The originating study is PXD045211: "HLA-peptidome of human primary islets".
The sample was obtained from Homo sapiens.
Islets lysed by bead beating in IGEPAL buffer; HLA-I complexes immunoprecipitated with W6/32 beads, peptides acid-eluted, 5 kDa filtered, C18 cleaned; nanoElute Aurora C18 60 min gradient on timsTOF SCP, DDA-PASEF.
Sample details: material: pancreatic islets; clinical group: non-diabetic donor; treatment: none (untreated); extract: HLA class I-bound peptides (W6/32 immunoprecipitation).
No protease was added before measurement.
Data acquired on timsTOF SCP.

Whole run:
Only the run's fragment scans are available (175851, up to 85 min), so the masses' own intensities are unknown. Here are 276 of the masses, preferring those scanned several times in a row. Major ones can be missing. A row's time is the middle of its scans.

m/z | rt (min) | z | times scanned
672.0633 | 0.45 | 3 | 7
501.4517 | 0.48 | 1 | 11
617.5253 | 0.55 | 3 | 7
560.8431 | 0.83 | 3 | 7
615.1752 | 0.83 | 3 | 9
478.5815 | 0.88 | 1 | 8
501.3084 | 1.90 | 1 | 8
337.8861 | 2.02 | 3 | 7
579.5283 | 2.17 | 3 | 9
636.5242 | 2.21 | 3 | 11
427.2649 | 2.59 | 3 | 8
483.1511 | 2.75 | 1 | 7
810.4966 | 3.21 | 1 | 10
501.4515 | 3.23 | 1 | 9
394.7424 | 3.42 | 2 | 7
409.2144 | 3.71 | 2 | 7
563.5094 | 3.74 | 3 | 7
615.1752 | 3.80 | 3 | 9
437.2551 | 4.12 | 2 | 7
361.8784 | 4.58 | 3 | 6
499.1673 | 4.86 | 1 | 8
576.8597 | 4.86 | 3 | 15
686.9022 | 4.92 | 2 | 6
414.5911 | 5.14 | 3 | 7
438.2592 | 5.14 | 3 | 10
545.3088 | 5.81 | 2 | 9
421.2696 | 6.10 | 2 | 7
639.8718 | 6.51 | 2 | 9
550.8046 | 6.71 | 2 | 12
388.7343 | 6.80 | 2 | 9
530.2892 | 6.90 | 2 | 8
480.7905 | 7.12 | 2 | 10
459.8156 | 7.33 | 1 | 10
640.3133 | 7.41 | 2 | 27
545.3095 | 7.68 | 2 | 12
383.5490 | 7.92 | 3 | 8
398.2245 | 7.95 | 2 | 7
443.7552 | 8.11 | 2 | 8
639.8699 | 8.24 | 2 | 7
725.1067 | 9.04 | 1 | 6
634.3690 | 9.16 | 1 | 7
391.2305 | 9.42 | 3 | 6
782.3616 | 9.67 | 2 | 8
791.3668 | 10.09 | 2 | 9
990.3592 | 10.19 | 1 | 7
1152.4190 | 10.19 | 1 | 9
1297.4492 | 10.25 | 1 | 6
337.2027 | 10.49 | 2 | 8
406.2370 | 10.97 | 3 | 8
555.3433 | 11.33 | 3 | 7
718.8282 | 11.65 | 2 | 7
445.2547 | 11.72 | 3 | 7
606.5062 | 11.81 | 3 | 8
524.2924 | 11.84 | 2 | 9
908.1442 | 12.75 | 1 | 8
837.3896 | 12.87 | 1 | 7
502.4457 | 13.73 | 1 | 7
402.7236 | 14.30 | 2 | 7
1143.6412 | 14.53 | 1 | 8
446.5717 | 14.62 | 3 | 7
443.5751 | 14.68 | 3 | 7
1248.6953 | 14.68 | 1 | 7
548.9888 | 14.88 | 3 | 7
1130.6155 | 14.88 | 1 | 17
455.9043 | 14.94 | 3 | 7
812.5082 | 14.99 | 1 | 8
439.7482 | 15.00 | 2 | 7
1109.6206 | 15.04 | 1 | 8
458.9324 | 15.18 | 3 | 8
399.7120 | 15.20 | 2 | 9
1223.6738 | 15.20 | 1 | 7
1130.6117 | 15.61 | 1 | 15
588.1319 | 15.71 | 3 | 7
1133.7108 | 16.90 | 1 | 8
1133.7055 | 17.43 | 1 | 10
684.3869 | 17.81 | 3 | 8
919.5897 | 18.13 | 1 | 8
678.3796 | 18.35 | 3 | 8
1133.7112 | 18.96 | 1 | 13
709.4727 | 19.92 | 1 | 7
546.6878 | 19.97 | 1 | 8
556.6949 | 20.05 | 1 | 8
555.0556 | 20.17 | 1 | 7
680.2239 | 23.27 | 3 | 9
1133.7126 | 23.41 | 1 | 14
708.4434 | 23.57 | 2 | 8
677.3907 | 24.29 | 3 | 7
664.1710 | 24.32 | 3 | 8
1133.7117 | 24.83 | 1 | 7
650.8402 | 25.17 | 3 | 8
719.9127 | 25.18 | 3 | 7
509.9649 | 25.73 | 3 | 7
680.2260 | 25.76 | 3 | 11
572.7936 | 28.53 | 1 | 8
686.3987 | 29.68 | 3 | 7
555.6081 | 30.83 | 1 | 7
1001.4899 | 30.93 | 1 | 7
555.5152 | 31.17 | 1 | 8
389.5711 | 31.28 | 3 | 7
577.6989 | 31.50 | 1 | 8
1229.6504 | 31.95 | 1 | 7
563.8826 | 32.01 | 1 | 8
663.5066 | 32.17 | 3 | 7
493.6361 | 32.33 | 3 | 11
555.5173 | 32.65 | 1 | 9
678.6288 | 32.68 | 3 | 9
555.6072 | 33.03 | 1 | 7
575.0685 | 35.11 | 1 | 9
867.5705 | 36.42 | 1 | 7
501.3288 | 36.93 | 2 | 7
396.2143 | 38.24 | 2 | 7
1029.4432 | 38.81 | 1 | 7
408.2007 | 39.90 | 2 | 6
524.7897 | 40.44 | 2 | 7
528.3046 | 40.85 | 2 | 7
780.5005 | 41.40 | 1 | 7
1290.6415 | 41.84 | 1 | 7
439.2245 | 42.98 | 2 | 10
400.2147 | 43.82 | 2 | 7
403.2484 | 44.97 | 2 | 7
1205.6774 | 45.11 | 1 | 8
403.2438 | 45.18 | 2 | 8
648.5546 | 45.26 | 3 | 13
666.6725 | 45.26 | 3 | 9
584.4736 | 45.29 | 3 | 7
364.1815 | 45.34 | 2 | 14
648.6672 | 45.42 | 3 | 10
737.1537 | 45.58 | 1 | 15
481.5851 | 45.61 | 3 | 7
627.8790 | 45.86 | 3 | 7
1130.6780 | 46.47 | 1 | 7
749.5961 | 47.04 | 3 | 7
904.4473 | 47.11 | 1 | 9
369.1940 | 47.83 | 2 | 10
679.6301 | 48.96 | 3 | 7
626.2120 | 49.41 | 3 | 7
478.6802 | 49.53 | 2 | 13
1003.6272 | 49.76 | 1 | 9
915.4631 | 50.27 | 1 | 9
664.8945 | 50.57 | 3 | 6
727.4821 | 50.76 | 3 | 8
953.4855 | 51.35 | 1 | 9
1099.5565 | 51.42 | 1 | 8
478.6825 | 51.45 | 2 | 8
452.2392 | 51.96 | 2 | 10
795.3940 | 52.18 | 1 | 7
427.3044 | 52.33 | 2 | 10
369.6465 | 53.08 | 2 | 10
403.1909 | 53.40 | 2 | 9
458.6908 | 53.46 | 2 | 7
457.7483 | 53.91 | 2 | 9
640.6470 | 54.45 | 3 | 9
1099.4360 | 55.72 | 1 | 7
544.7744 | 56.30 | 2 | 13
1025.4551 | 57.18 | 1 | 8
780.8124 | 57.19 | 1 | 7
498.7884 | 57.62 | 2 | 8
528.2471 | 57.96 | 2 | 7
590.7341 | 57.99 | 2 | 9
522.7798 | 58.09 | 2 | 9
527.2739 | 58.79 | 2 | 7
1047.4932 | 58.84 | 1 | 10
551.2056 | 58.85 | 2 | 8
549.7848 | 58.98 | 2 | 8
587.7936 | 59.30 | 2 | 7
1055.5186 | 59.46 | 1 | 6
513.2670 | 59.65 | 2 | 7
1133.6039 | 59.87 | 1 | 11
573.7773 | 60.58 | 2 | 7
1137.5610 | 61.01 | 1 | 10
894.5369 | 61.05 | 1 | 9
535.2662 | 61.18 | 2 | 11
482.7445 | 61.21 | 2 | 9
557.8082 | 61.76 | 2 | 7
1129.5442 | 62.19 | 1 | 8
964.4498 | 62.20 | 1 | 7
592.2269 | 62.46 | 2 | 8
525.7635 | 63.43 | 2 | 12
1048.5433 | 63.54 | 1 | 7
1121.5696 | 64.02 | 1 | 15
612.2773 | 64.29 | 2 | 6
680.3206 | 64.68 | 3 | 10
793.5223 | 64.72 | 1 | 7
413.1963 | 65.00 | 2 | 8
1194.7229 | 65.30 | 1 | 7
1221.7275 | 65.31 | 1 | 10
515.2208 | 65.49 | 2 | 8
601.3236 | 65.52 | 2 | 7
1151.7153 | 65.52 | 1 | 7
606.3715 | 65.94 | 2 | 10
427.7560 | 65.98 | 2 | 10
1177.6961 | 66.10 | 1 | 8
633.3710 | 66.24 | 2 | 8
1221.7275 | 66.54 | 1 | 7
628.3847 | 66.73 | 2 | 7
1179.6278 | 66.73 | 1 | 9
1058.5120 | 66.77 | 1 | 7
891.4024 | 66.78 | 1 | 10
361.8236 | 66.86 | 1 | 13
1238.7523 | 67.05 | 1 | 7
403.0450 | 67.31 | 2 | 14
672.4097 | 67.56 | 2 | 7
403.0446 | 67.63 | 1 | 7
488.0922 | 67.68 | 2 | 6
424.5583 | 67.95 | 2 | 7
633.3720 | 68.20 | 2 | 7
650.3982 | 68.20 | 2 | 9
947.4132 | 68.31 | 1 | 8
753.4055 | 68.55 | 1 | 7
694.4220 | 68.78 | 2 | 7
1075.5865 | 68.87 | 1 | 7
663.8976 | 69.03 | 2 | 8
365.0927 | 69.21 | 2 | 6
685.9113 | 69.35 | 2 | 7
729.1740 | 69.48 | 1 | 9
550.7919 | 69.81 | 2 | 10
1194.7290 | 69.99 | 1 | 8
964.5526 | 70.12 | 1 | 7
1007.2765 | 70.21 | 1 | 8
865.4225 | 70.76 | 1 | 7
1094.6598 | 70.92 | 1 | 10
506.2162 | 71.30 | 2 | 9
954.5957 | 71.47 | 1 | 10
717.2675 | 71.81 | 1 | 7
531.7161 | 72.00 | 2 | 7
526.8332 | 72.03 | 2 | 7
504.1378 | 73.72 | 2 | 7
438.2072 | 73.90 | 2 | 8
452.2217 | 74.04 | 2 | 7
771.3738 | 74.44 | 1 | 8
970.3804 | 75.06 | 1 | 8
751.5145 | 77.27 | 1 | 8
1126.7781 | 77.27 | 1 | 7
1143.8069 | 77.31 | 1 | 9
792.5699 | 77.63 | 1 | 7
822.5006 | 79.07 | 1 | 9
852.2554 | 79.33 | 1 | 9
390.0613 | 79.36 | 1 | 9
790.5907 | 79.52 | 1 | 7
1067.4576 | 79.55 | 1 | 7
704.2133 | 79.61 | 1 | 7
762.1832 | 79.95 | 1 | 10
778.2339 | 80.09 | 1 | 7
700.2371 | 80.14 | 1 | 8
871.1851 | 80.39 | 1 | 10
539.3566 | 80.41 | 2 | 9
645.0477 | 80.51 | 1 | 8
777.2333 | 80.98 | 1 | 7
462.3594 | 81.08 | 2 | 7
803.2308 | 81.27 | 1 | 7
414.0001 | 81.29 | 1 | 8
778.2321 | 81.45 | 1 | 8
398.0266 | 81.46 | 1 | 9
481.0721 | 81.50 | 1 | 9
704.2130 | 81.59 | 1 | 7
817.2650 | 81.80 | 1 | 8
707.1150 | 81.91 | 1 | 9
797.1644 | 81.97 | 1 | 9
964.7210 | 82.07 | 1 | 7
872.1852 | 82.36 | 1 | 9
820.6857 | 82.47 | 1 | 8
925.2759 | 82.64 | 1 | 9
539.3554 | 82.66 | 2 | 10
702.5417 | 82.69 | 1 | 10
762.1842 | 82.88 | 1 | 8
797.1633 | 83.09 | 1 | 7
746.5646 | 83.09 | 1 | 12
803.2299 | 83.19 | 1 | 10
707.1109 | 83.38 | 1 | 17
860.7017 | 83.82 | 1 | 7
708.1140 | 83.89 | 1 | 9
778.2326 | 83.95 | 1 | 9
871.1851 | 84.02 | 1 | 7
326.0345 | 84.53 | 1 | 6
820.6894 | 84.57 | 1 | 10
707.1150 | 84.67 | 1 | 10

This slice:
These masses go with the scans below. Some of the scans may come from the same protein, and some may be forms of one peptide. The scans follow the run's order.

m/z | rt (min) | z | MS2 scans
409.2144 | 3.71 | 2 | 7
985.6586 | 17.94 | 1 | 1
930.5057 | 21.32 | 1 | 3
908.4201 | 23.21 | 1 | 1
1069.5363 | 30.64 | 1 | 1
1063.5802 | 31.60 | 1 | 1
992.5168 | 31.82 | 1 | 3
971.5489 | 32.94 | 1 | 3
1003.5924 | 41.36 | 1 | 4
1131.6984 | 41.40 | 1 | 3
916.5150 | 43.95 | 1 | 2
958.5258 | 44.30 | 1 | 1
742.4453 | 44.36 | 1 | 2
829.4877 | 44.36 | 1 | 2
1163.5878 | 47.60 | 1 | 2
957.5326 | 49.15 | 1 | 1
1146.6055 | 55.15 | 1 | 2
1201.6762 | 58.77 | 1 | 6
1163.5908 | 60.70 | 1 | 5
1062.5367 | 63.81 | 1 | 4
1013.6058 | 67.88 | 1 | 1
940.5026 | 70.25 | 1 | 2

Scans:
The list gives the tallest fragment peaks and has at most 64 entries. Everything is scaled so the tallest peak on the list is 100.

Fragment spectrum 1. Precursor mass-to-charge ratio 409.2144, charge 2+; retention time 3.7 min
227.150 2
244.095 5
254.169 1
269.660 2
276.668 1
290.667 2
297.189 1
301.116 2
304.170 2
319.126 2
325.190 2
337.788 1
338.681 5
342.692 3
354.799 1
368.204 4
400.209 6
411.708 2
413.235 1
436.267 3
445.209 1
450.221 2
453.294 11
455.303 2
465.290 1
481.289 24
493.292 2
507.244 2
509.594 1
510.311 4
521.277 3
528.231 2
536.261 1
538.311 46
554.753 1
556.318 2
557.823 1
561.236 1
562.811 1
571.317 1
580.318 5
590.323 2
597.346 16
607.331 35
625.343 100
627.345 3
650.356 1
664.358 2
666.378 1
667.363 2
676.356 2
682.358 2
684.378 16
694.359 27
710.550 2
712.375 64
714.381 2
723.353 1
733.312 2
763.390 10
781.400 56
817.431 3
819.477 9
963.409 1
Matches:
1. RPGGLGSSS | secure
Protein: Keratin, type II cytoskeletal 7 (KRT7, P08729) (or a close relative)
Fragment matches: 625.343 is b_7, 712.375 is b_8, 538.311 is b_6, 607.331 is b_7-H2O, 694.359 is b_8-H2O, 481.289 is b_5, 597.346 is a_7, 684.378 is a_8, 453.294 is a_5, 400.209 is precursor-H2O(2+), 368.204 is b_4, 510.311 is a_6, 304.170 is b_7-H2O(2+), 325.190 is PGGL internal, 269.660 is b_6(2+), 450.221 is y_5, 319.126 is y_4-H2O, 507.244 is y_6

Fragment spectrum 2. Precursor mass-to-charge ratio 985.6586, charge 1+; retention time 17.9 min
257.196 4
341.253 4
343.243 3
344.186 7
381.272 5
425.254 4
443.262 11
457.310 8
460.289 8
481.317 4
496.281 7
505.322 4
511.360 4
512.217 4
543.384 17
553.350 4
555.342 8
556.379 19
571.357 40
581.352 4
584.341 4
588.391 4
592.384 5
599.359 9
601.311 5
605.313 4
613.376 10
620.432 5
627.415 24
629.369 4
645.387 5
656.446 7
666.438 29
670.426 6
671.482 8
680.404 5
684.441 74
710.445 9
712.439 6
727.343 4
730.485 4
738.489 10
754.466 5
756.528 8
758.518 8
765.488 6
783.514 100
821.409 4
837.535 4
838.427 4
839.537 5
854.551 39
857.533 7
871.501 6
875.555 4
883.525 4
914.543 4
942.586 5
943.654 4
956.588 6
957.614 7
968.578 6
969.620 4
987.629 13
Matches:
1. VQSKKIVAI | secure
Protein: Glutamate--cysteine ligase regulatory subunit (GCLM, P48507)
Fragment matches: 783.514 is b_7, 684.441 is b_6, 571.357 is b_5, 854.551 is b_8, 666.438 is b_6-H2O, 543.384 is y_5, 443.262 is b_4, 671.482 is y_6, 758.518 is y_7, 457.310 is SKKI internal, 656.446 is a_6, 765.488 is b_7-H2O, 257.196 is KK internal, 425.254 is b_4-H2O, 341.253 is KIV internal, 553.350 is b_5-H2O

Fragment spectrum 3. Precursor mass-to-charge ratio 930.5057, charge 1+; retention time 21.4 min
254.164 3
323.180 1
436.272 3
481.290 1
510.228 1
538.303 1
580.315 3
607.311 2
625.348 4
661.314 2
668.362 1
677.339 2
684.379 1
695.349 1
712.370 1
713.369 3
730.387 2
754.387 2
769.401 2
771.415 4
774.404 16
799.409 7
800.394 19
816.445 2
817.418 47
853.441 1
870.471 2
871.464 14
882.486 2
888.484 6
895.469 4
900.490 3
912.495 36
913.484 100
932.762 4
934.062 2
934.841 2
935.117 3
Against scan 1, this peptide measures about 113.08 Da heavier. Recurring here: that scan's b_5, b_6, b_7 and b_8.
Matches:
1. RPGGLGSSSL | secure
Protein: Keratin, type II cytoskeletal 7 (KRT7, P08729) (or a close relative)
Fragment matches: 913.484 is precursor-NH3, 912.495 is precursor-H2O, 774.404 is y_9, 799.409 is b_9, 771.415 is a_9, 625.348 is b_7, 254.164 is b_2, 677.339 is y_8, 607.311 is b_7-H2O, 712.370 is b_8, 538.303 is b_6, 481.290 is b_5, 684.379 is a_8, 695.349 is b_8-NH3

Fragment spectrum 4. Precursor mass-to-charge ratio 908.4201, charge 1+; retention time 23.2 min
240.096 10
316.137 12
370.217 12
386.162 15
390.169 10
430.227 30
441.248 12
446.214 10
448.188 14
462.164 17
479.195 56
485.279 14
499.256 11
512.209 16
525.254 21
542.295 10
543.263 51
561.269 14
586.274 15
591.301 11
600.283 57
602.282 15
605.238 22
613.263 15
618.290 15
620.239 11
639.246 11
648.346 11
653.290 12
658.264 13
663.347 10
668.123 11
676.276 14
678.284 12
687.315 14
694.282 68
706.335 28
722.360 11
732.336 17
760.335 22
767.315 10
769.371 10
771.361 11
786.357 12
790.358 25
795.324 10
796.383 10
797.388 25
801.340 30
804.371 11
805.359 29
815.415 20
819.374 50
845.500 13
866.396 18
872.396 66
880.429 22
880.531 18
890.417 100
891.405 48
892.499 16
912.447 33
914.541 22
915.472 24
Matches:
1. TLGGTMGSNA | secure
Protein: Keratin, type II cytoskeletal 7 (KRT7, P08729) (or a close relative)
Fragment matches: 890.417 is precursor-H2O, 694.282 is y_8, 600.283 is b_7-H2O, 479.195 is y_5, 543.263 is b_6-H2O, 819.374 is b_9, 801.340 is b_9-H2O, 430.227 is b_5, 462.164 is y_5-NH3, 618.290 is b_7, 561.269 is b_6, 676.276 is y_8-H2O, 687.315 is b_8-H2O, 620.239 is y_7-NH3

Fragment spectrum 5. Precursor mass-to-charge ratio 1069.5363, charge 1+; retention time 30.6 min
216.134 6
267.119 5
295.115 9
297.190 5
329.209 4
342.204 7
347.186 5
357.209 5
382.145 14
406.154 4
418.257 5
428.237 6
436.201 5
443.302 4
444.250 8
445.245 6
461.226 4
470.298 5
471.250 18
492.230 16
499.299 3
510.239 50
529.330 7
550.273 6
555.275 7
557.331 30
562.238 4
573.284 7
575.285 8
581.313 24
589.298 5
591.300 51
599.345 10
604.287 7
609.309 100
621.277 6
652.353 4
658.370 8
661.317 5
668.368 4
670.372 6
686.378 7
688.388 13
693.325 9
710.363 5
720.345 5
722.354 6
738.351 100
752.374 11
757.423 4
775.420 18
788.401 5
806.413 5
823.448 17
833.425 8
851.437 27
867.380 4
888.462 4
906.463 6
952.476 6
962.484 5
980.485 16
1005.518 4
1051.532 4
Matches:
1. YMSKVELEA | secure
Protein: Keratin, type II cytoskeletal 7 (KRT7, P08729) (or a close relative)
Fragment matches: 738.351 is b_6, 609.309 is b_5, 591.300 is b_5-H2O, 510.239 is b_4, 851.437 is b_7, 581.313 is a_5, 775.420 is y_7, 471.250 is VELE internal, 823.448 is a_7, 980.485 is b_8, 492.230 is b_4-H2O, 382.145 is b_3, 688.388 is y_6, 295.115 is b_2, 833.425 is b_7-H2O, 444.250 is SKVE internal, 342.204 is VEL internal, 906.463 is y_8, 216.134 is SK internal, 952.476 is a_8, 470.298 is KVEL internal, 357.209 is KVE internal, 720.345 is b_6-H2O, 267.119 is a_2, 710.363 is a_6, 461.226 is y_4

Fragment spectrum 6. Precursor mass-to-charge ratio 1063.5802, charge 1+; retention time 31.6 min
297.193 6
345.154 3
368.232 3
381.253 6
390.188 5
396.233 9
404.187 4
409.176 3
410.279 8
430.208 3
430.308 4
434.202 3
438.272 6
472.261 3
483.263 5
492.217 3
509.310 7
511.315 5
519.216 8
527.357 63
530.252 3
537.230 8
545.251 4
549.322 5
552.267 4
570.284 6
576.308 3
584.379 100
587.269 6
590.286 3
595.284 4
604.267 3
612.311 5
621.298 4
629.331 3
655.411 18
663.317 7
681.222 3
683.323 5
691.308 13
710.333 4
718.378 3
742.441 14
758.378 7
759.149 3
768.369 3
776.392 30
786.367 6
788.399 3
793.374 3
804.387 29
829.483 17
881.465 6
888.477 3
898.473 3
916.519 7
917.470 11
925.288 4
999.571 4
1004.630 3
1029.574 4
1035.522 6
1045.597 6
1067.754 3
Matches:
1. FSSSAGPGLLK | secure
Protein: Keratin, type II cytoskeletal 7 (KRT7, P08729) (or a close relative)
Fragment matches: 584.379 is y_6, 527.357 is y_5, 776.392 is a_9, 804.387 is b_9, 655.411 is y_7, 829.483 is y_9, 742.441 is y_8, 691.308 is b_8, 917.470 is b_10, 519.216 is b_6-H2O, 537.230 is b_6, 663.317 is a_8, 916.519 is y_10, 381.253 is PGLL internal, 786.367 is b_9-H2O, 1045.597 is precursor-H2O, 430.308 is y_4, 898.473 is y_10-H2O, 409.176 is b_4

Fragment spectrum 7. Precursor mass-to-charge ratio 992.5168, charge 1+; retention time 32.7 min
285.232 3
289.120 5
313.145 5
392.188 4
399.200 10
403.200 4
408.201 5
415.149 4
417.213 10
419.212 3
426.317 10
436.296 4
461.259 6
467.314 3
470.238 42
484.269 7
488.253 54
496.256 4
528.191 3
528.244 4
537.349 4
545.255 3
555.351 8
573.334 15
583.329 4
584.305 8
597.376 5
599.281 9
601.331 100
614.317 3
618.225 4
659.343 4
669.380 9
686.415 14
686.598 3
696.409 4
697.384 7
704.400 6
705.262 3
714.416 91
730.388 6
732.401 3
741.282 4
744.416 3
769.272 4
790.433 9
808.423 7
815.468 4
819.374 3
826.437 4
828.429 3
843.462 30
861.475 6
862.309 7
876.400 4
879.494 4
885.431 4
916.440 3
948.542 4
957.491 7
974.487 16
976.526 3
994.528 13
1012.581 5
Matches:
1. SSNKALLEM | secure
Protein: Alpha-taxilin (TXLNA, P40222)
Fragment matches: 601.331 is b_6, 714.416 is b_7, 488.253 is b_5, 470.238 is b_5-H2O, 843.462 is b_8, 974.487 is precursor-H2O, 573.334 is a_6, 686.415 is y_6-H2O, 426.317 is KALL internal, 399.200 is b_4-H2O, 417.213 is b_4, 584.305 is b_6-NH3, 697.384 is b_7-NH3, 704.400 is y_6, 289.120 is b_3, 815.468 is a_8, 826.437 is b_8-NH3, 696.409 is b_7-H2O, 392.188 is y_3, 583.329 is b_6-H2O

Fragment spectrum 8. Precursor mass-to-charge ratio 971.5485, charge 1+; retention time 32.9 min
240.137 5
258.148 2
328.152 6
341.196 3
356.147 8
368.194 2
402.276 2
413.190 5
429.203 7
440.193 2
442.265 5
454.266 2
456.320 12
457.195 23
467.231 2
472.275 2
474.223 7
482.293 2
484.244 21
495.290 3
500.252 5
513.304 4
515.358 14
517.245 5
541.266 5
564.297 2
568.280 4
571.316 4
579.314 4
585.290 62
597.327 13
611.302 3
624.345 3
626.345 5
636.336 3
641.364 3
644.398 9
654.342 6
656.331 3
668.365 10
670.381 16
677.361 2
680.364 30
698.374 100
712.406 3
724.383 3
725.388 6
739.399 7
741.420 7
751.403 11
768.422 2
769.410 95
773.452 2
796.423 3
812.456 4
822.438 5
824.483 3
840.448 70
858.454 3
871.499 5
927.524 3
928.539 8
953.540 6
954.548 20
Matches:
1. TPEEKLAAL | secure
Protein: Alpha-taxilin (TXLNA, P40222) (or a close relative)
Fragment matches: 698.374 is b_6, 769.410 is b_7, 840.448 is b_8, 585.290 is b_5, 680.364 is b_6-H2O, 457.195 is b_4, 484.244 is PEEK internal, 670.381 is a_6, 515.358 is y_5, 597.327 is PEEKL internal, 751.403 is b_7-H2O, 668.365 is PEEKLA internal, 644.398 is y_6, 356.147 is PEE internal, 429.203 is a_4, 741.420 is a_7, 328.152 is b_3, 953.540 is precursor-H2O, 822.438 is b_8-H2O, 442.265 is EKLA internal, 240.137 is EK-H2O internal, 812.456 is a_8, 258.148 is EK internal

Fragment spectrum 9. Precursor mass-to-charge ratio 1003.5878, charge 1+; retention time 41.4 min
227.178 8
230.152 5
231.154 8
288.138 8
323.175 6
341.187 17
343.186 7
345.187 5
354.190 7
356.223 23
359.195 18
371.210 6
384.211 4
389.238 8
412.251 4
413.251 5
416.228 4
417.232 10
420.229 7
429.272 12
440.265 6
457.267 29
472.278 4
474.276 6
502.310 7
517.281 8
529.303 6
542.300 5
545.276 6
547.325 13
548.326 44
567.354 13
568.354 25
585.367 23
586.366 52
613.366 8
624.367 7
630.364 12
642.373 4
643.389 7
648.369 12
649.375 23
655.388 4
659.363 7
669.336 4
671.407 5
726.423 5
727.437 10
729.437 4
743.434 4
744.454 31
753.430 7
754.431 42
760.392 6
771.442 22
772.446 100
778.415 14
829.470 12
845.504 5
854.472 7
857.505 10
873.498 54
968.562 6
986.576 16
Matches:
1. LLETKWTL | secure
Protein: Keratin, type II cytoskeletal 7 (KRT7, P08729) (or a close relative)
Fragment matches: 873.498 is y_7-NH3, 754.431 is b_6-NH3, 457.267 is b_4, 568.354 is b_5-NH3, 356.223 is b_3, 585.367 is b_5, 771.442 is b_6, 359.195 is ETK internal, 341.187 is ETK-H2O internal, 986.576 is precursor-NH3, 547.325 is y_4, 567.354 is b_5-H2O, 648.369 is y_5, 630.364 is y_5-H2O, 429.272 is a_4, 517.281 is TKWT internal, 227.178 is b_2, 753.430 is b_6-H2O, 854.472 is b_7-H2O, 760.392 is y_6-NH3, 545.276 is ETKW internal, 529.303 is y_4-H2O, 416.228 is TKW internal, 472.278 is LETK internal

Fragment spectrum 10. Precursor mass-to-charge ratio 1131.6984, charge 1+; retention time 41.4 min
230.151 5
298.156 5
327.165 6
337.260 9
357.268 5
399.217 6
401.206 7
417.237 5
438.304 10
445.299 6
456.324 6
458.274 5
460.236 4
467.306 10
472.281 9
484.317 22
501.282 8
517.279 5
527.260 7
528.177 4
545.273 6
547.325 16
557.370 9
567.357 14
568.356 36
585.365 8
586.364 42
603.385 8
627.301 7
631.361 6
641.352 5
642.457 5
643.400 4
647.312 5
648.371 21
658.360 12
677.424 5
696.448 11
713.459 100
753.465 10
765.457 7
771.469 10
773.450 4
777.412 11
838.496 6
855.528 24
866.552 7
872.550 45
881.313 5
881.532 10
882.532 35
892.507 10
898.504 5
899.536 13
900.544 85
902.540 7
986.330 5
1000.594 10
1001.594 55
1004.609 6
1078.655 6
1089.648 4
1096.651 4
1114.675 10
Compared with scan 9, the neutral mass is about 128.11 Da heavier. Shared peaks include that scan's y_4 and y_5. Moved by the same mass: that scan's b_4 to 585.365 (b_5 here), b_6 to 899.536 (b_7 here).
Matches:
1. KLLETKWTL | secure
Protein: Keratin, type II cytoskeletal 7 (KRT7, P08729) (or a close relative)
Fragment matches: 713.459 is b_6, 882.532 is b_7-NH3, 484.317 is b_4, 648.371 is y_5, 547.325 is y_4, 567.357 is b_5-H2O, 899.536 is b_7, 696.448 is b_6-NH3, 777.412 is y_6, 881.532 is b_7-H2O, 1000.594 is b_8, 1114.675 is precursor-NH3, 557.370 is a_5, 472.281 is LETK internal, 585.365 is b_5, 545.273 is ETKW internal, 456.324 is a_4, 631.361 is y_5-NH3, 517.279 is TKWT internal

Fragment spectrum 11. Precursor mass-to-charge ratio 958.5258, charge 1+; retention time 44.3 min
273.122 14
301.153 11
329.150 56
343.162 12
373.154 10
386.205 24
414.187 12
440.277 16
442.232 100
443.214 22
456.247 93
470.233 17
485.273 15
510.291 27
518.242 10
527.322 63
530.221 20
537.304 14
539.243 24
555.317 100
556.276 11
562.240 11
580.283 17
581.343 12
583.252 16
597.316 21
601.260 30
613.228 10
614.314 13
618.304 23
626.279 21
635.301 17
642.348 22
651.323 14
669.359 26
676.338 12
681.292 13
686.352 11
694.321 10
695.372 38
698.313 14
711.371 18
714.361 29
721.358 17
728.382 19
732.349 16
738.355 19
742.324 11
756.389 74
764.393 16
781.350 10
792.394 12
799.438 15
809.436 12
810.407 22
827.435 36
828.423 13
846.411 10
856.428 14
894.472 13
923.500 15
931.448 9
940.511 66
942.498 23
Matches:
1. ILNDVNSAL | probable
Protein: Conserved oligomeric Golgi complex subunit 3 (COG3, Q96JB2)
Fragment matches: 442.232 is LNDV internal, 555.317 is b_5, 456.247 is b_4, 756.389 is b_7, 940.511 is precursor-H2O, 527.322 is a_5, 329.150 is NDV internal, 827.435 is b_8, 669.359 is b_6, 386.205 is y_4-H2O, 618.304 is y_6, 810.407 is b_8-NH3, 732.349 is y_7, 799.438 is a_8, 485.273 is y_5-H2O, 273.122 is NSA internal, 537.304 is b_5-H2O, 828.423 is y_8-NH3, 343.162 is LND internal, 301.153 is VNS internal

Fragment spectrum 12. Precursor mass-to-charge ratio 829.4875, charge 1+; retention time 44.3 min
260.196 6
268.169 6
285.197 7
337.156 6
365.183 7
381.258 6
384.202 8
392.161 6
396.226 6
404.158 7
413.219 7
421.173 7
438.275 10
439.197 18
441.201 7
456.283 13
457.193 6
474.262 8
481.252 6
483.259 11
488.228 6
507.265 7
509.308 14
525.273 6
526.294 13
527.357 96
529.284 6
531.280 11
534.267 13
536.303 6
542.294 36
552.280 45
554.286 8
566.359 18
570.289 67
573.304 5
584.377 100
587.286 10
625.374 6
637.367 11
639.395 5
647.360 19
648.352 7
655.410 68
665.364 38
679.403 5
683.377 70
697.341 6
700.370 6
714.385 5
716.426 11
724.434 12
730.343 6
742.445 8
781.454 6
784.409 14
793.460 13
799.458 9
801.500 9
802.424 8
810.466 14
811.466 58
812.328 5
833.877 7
Compared with scan 6, the neutral mass is about 234.09 Da lighter. Shared peaks include that scan's y_5, y_6, y_7 and y_8. Shifted by that mass: scan 6's b_9 to 570.289 (b_7 here), b_10 to 683.377 (b_8 here).
Matches:
1. SSAGPGLLK | secure
Protein: Keratin, type II cytoskeletal 7 (KRT7, P08729) (or a close relative)
Fragment matches: 584.377 is y_6, 527.357 is y_5, 683.377 is b_8, 655.410 is y_7, 570.289 is b_7, 811.466 is precursor-H2O, 552.280 is b_7-H2O, 665.364 is b_8-H2O, 542.294 is a_7, 439.197 is b_6-H2O, 724.434 is y_8-H2O, 742.445 is y_8, 268.169 is PGL internal, 260.196 is y_2

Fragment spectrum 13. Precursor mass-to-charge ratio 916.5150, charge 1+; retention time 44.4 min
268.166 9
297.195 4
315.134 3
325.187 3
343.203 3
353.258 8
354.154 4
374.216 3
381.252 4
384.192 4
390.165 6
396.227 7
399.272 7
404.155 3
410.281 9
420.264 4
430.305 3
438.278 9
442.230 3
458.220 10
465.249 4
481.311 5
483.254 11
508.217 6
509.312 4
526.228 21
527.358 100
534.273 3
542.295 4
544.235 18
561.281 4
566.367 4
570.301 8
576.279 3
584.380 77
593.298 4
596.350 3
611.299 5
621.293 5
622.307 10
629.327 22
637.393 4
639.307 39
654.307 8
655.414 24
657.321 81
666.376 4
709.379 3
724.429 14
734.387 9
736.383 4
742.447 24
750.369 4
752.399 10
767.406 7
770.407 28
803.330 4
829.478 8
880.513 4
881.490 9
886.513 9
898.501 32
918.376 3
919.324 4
Compared with scan 12, the neutral mass is about 87.03 Da heavier. The peaks in common include scan 12's y_5, y_6, y_7 and y_8. Shifted by that mass: that scan's b_7 to 657.321 (b_8 here), b_8 to 770.407 (b_9 here).
Matches:
1. SSSAGPGLLK | secure
Protein: Keratin, type II cytoskeletal 7 (KRT7, P08729) (or a close relative)
Fragment matches: 527.358 is y_5, 657.321 is b_8, 584.380 is y_6, 639.307 is b_8-H2O, 898.501 is precursor-H2O, 770.407 is b_9, 655.414 is y_7, 742.447 is y_8, 629.327 is a_8, 526.228 is b_7-H2O, 544.235 is b_7, 724.429 is y_8-H2O, 752.399 is b_9-H2O, 268.166 is PGL internal, 829.478 is y_9, 390.165 is b_5, 381.252 is PGLL internal, 430.305 is y_4, 325.187 is GPGL internal

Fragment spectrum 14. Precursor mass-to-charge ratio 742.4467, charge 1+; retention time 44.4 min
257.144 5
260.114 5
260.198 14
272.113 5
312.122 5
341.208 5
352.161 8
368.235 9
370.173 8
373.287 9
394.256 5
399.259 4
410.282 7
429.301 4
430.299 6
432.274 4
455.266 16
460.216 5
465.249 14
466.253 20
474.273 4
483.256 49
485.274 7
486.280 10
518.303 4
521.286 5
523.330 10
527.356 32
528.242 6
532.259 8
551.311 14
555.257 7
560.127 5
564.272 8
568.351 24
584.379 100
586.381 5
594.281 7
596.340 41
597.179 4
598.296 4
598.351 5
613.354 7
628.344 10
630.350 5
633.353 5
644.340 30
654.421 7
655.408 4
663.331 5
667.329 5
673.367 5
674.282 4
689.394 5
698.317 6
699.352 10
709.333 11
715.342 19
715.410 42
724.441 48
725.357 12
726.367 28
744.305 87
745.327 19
Compared with scan 12, the neutral mass is about 87.04 Da lighter. Recurring here: that scan's y_2, y_5, y_6 and y_7. Shifted by that mass: scan 12's b_7 to 483.256 (b_6 here), b_8 to 596.340 (b_7 here).
Matches:
1. SAGPGLLK | secure
Protein: Keratin, type II cytoskeletal 7 (KRT7, P08729) (or a close relative)
Fragment matches: 584.379 is y_6, 483.256 is b_6, 724.441 is precursor-H2O, 596.340 is b_7, 527.356 is y_5, 568.351 is a_7, 455.266 is a_6, 465.249 is b_6-H2O, 260.198 is y_2, 373.287 is y_3, 370.173 is b_5, 352.161 is b_5-H2O, 430.299 is y_4, 655.408 is y_7

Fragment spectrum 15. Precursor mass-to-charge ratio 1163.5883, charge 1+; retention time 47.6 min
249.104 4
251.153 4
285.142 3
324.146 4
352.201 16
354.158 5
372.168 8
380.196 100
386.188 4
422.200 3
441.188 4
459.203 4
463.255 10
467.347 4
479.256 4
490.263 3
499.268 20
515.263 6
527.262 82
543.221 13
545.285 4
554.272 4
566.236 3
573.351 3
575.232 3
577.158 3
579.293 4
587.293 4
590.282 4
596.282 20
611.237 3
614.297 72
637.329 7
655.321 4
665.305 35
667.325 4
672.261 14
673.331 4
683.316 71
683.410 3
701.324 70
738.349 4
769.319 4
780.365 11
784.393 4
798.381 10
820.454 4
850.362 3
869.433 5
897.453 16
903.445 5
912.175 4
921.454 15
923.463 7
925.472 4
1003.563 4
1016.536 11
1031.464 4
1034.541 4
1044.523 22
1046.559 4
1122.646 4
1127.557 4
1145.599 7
Matches:
1. [Acetyl]-SIHFSSPVFT | secure
Protein: Keratin, type II cytoskeletal 7 (KRT7, P08729) (or a close relative)
Fragment matches: 380.196 is b_3, 527.262 is b_4, 614.297 is b_5, 683.316 is b_6-H2O, 701.324 is b_6, 1044.523 is b_9, 596.282 is b_5-H2O, 499.268 is a_4, 352.201 is a_3, 897.453 is b_8, 921.454 is y_8, 1016.536 is y_9-H2O, 780.365 is b_7-H2O, 463.255 is y_4, 798.381 is b_7, 372.168 is HFS internal, 637.329 is y_6, 354.158 is HFS-H2O internal, 903.445 is y_8-H2O, 673.331 is a_6, 1034.541 is y_9, 251.153 is IH internal, 784.393 is y_7, 459.203 is HFSS internal, 285.142 is HF internal

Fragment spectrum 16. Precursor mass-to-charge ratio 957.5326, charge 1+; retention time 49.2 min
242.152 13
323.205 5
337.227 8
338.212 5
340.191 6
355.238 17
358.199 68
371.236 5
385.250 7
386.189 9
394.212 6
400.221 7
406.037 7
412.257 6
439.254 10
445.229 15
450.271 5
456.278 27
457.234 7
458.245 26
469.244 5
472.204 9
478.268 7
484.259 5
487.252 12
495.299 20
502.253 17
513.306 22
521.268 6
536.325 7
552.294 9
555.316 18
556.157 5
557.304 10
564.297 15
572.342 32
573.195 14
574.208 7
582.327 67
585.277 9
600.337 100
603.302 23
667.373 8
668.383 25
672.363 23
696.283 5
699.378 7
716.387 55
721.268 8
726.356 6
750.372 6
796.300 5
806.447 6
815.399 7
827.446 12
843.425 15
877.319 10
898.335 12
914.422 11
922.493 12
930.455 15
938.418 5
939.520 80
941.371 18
Matches:
1. QLLTGSPEL | secure
Protein: m7GpppX diphosphatase (DCPS, Q96C86)
Fragment matches: 600.337 is b_6, 939.520 is precursor-H2O, 358.199 is y_3, 582.327 is b_6-H2O, 716.387 is y_7, 572.342 is a_6, 603.302 is y_6, 513.306 is b_5, 495.299 is b_5-H2O, 502.253 is y_5, 355.238 is b_3, 445.229 is y_4, 242.152 is b_2, 439.254 is b_4-NH3, 385.250 is LLTG internal, 340.191 is y_3-H2O

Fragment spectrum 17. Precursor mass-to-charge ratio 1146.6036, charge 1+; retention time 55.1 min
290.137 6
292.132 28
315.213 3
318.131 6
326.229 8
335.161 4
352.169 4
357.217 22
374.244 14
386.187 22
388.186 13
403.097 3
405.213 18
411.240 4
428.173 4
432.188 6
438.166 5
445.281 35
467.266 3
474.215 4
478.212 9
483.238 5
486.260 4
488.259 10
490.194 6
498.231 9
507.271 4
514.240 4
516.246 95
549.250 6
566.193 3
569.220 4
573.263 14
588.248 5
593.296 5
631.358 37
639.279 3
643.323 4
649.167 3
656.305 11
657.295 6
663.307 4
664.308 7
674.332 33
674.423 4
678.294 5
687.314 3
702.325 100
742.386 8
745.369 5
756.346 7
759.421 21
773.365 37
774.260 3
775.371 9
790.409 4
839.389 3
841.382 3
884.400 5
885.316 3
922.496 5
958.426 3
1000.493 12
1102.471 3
Matches:
1. [Gln->pyro-Glu]-QLYQWAQVK | secure
Protein: Glutamate--cysteine ligase regulatory subunit (GCLM, P48507)
Fragment matches: 702.325 is b_5, 516.246 is b_4, 773.365 is b_6, 631.358 is y_5, 445.281 is y_4, 674.332 is a_5, 292.132 is YQ internal, 386.187 is QWA internal, 759.421 is y_6, 405.213 is LYQ internal, 374.244 is y_3, 388.186 is b_3, 1000.493 is b_8, 488.259 is a_4, 478.212 is YQW internal, 498.231 is b_4-H2O, 742.386 is y_6-NH3, 756.346 is b_6-NH3, 549.250 is YQWA internal, 745.369 is a_6, 922.496 is y_7, 884.400 is b_7-NH3, 514.240 is QWAQ internal

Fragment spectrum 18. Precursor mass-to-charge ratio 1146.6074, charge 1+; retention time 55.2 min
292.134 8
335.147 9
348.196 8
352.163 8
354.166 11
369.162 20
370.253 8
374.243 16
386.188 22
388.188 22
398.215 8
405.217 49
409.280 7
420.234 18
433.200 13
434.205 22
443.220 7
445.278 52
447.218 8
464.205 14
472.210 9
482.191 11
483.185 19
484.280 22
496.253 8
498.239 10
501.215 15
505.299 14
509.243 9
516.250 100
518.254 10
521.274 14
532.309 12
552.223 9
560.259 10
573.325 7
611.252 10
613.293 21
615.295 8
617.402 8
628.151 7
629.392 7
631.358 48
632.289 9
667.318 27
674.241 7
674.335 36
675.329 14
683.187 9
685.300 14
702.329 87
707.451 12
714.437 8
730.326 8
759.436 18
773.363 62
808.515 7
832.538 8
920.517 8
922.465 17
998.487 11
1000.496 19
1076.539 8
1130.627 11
Same precursor as scan 17 and at about the same time. The peaks in common include that scan's b_3, b_4, b_5, b_6, b_8, y_3, y_4 and y_5.
Matches:
1. [Gln->pyro-Glu]-QLYQWAQVK | secure
Protein: Glutamate--cysteine ligase regulatory subunit (GCLM, P48507)
Fragment matches: 516.250 is b_4, 702.329 is b_5, 773.363 is b_6, 445.278 is y_4, 405.217 is LYQ internal, 631.358 is y_5, 674.335 is a_5, 386.188 is QWA internal, 388.188 is b_3, 1000.496 is b_8, 374.243 is y_3, 675.329 is a_5 M+1, 685.300 is b_5-NH3, 498.239 is b_4-H2O, 292.134 is YQ internal

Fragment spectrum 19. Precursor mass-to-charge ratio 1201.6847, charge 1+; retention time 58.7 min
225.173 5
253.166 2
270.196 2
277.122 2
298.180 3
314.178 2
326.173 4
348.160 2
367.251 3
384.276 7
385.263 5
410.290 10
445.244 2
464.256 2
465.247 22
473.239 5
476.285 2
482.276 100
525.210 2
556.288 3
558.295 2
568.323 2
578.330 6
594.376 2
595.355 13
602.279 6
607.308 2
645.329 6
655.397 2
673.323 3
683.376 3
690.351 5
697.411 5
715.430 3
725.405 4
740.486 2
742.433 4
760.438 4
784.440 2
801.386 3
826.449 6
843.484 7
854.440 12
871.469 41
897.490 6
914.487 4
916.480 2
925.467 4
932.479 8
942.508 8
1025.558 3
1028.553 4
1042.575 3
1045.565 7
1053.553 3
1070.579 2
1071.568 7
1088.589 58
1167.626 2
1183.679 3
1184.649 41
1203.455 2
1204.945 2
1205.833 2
Matches:
1. RLPDIFEAQI | probable
Protein: Keratin, type II cytoskeletal 7 (KRT7, P08729) (or a close relative)
Fragment matches: 482.276 is b_4, 1184.649 is precursor-NH3, 871.469 is b_7, 595.355 is b_5, 854.440 is b_7-NH3, 942.508 is b_8, 932.479 is y_8, 1045.565 is y_9, 843.484 is a_7, 602.279 is PDIFE internal, 578.330 is b_5-NH3, 473.239 is PDIF internal, 725.405 is b_6-NH3, 925.467 is b_8-NH3, 914.487 is y_8-H2O, 1028.553 is y_9-NH3, 326.173 is LPD internal, 742.433 is b_6, 673.323 is PDIFEA internal, 1053.553 is b_9-NH3, 367.251 is b_3, 1183.679 is precursor-H2O, 1042.575 is a_9, 270.196 is b_2, 277.122 is FE internal, 348.160 is FEA internal, 607.308 is y_5, 1070.579 is b_9

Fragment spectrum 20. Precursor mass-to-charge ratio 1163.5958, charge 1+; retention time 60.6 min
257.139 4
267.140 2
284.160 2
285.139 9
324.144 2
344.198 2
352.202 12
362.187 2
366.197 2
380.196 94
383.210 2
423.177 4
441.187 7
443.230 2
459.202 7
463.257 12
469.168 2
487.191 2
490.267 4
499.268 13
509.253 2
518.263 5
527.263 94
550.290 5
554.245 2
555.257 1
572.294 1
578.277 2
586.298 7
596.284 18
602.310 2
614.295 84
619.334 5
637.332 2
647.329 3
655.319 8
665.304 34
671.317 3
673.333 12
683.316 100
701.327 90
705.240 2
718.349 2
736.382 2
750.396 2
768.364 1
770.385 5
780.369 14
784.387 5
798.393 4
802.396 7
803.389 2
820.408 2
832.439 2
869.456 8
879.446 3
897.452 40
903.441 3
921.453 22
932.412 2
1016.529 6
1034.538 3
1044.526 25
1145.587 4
The same precursor as scan 15, but 13 min later. Recurring here: scan 15's b_7, b_8, b_9, y_4, y_6, y_7, y_8 and y_9.
Matches:
1. [Acetyl]-SIHFSSPVFT | secure
Protein: Keratin, type II cytoskeletal 7 (KRT7, P08729) (or a close relative)
Fragment matches: 683.316 is b_6-H2O, 380.196 is b_3, 527.263 is b_4, 701.327 is b_6, 614.295 is b_5, 897.452 is b_8, 1044.526 is b_9, 921.453 is y_8, 596.284 is b_5-H2O, 780.369 is b_7-H2O, 499.268 is a_4, 673.333 is a_6, 352.202 is a_3, 463.257 is y_4, 285.139 is HF internal, 869.456 is a_8, 586.298 is a_5, 459.202 is HFSS internal, 1016.529 is y_9-H2O, 770.385 is a_7, 784.387 is y_7, 550.290 is y_5, 798.393 is b_7, 1145.587 is precursor-H2O, 257.139 is HF-CO internal, 879.446 is b_8-H2O, 1034.538 is y_9, 903.441 is y_8-H2O, 344.198 is PVF internal, 284.160 is SPV internal, 267.140 is y_2, 366.197 is y_3, 637.332 is y_6

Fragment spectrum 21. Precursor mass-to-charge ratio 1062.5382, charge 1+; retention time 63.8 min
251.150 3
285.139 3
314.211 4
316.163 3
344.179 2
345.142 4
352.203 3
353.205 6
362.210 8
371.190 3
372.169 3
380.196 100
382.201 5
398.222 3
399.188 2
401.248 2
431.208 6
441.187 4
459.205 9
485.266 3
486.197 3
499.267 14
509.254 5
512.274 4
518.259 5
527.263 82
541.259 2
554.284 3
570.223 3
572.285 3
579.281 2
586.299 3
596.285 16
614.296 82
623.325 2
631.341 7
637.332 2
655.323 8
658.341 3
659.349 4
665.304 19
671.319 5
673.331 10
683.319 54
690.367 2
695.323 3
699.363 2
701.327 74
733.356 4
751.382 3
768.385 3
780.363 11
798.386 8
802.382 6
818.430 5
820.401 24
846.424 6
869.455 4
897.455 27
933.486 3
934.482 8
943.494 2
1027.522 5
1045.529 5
Compared with scan 15, the neutral mass is about 101.05 Da lighter. Recurring here: that scan's b_3, b_4, b_5, b_6, b_7 and b_8. Moved by the same mass: that scan's y_4 to 362.210 (y_3 here), y_8 to 820.401 (y_7 here), y_9 to 933.486 (y_8 here).
Matches:
1. [Acetyl]-SIHFSSPVF | secure
Protein: Keratin, type II cytoskeletal 7 (KRT7, P08729) (or a close relative)
Fragment matches: 380.196 is b_3, 614.296 is b_5, 527.263 is b_4, 701.327 is b_6, 897.455 is b_8, 820.401 is y_7, 596.285 is b_5-H2O, 499.267 is a_4, 780.363 is b_7-H2O, 673.331 is a_6, 459.205 is HFSS internal, 362.210 is y_3, 798.386 is b_7, 802.382 is y_7-H2O, 518.259 is y_5-H2O, 509.254 is b_4-H2O, 869.455 is a_8, 251.150 is IH internal, 285.139 is HF internal, 372.169 is HFS internal, 398.222 is IHF internal, 586.299 is a_5, 352.203 is a_3, 371.190 is SSPV internal, 933.486 is y_8

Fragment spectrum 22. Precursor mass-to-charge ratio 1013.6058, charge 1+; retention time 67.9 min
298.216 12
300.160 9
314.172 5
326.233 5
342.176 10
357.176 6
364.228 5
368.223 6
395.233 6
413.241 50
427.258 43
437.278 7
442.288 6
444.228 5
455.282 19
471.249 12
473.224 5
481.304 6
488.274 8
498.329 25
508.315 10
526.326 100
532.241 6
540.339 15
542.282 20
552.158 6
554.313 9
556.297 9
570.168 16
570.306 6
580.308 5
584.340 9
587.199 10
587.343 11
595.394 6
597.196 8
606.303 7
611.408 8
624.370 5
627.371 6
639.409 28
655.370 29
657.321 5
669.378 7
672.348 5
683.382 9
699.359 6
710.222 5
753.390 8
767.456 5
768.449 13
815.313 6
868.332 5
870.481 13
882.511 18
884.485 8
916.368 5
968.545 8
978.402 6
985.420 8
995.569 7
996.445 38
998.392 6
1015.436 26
Matches:
1. LLAEVIENL | probable
2. IEALVLEVQ | outside chance
Protein: m7GpppX diphosphatase (DCPS, Q96C86)
Fragment matches for the leading candidate: 526.326 is b_5, 413.241 is LAEV internal, 427.258 is b_4, 639.409 is b_6, 498.329 is a_5, 882.511 is b_8, 768.449 is b_7, 471.249 is y_4-NH3, 298.216 is b_3, 587.343 is y_5, 508.315 is b_5-H2O, 300.160 is AEV internal, 488.274 is y_4, 611.408 is a_6, 995.569 is precursor-H2O, 357.176 is y_3-H2O, 699.359 is y_6-NH3, 314.172 is LAE internal

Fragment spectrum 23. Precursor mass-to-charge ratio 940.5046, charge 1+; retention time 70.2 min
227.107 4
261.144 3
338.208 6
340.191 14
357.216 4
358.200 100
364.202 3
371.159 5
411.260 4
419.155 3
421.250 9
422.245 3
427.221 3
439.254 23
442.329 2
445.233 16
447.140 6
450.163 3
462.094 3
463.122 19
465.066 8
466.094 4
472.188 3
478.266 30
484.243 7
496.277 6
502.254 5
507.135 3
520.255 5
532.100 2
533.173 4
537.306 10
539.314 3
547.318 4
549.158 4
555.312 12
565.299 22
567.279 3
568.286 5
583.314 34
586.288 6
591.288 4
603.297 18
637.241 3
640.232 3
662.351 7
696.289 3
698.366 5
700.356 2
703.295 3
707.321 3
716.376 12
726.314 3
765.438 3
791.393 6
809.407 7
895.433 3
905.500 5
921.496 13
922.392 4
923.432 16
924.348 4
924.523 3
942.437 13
Relative to scan 16, this peptide measures about 17.03 Da lighter. Shared peaks include scan 16's y_3, y_4, y_5, y_6 and y_7. Moved by the same mass: that scan's b_3 to 338.208, b_5 to 496.277, b_6 to 583.314.
Matches:
1. [Gln->pyro-Glu]-QLLTGSPEL | secure
Protein: m7GpppX diphosphatase (DCPS, Q96C86)
Fragment matches: 358.200 is y_3, 583.314 is b_6, 478.266 is b_5-H2O, 439.254 is b_4, 565.299 is b_6-H2O, 603.297 is y_6, 445.233 is y_4, 340.191 is y_3-H2O, 716.376 is y_7, 555.312 is a_6, 421.250 is b_4-H2O, 484.243 is y_5-H2O, 809.407 is b_8, 662.351 is b_7-H2O, 791.393 is b_8-H2O, 338.208 is b_3, 496.277 is b_5, 698.366 is y_7-H2O, 502.254 is y_5, 371.159 is GSPE internal, 411.260 is a_4, 227.107 is PE internal, 427.221 is y_4-H2O, 261.144 is y_2

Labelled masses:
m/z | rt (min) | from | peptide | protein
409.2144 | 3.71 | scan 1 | RPGGLGSSS | KRT7 (or a close relative)
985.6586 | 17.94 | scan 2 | VQSKKIVAI | GCLM
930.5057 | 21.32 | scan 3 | RPGGLGSSSL | KRT7 (or a close relative)
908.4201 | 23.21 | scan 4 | TLGGTMGSNA | KRT7 (or a close relative)
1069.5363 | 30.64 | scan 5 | YMSKVELEA | KRT7 (or a close relative)
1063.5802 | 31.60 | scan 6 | FSSSAGPGLLK | KRT7 (or a close relative)
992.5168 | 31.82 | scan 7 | SSNKALLEM | TXLNA
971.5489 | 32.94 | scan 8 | TPEEKLAAL | TXLNA (or a close relative)
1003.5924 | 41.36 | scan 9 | LLETKWTL | KRT7 (or a close relative)
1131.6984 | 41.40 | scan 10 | KLLETKWTL | KRT7 (or a close relative)
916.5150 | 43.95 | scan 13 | SSSAGPGLLK | KRT7 (or a close relative)
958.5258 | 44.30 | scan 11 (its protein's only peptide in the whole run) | ILNDVNSAL | COG3 (rests on one peptide)
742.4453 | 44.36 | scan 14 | SAGPGLLK | KRT7 (or a close relative)
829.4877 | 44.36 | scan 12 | SSAGPGLLK | KRT7 (or a close relative)
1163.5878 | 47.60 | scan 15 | [Acetyl]-SIHFSSPVFT | KRT7 (or a close relative)
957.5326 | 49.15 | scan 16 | QLLTGSPEL | DCPS
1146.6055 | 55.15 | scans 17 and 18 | [Gln->pyro-Glu]-QLYQWAQVK | GCLM
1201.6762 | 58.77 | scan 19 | RLPDIFEAQI | KRT7 (or a close relative)
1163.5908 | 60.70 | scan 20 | [Acetyl]-SIHFSSPVFT | KRT7 (or a close relative)
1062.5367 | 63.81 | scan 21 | [Acetyl]-SIHFSSPVF | KRT7 (or a close relative)
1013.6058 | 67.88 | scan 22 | LLAEVIENL | DCPS
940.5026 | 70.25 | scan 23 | [Gln->pyro-Glu]-QLLTGSPEL | DCPS

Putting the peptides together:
- Scans 1, 3, 4, 5, 6, 9, 10, 12, 13, 14, 15, 19, 20 and 21: 13 peptides of Keratin, type II cytoskeletal 7 (KRT7, P08729). These scans cover residues 2-11, 30-39, 117-125, 136-145, 205-213, 431-440 and 443-453 of its 469 residues.
- Scans 2, 17 and 18: 2 peptides of Glutamate--cysteine ligase regulatory subunit (GCLM, P48507). These scans cover residues 154-162 and 174-182 of its 274 residues.
- Scans 7 and 8: 2 peptides of Alpha-taxilin (TXLNA, P40222). These scans cover residues 184-192 and 438-446 of its 546 residues. 1 of the peptides could also come from a close relative.
- Scans 16, 22 and 23: 2 peptides of m7GpppX diphosphatase (DCPS, Q96C86). These scans cover residues 96-104 and 297-305 of its 337 residues.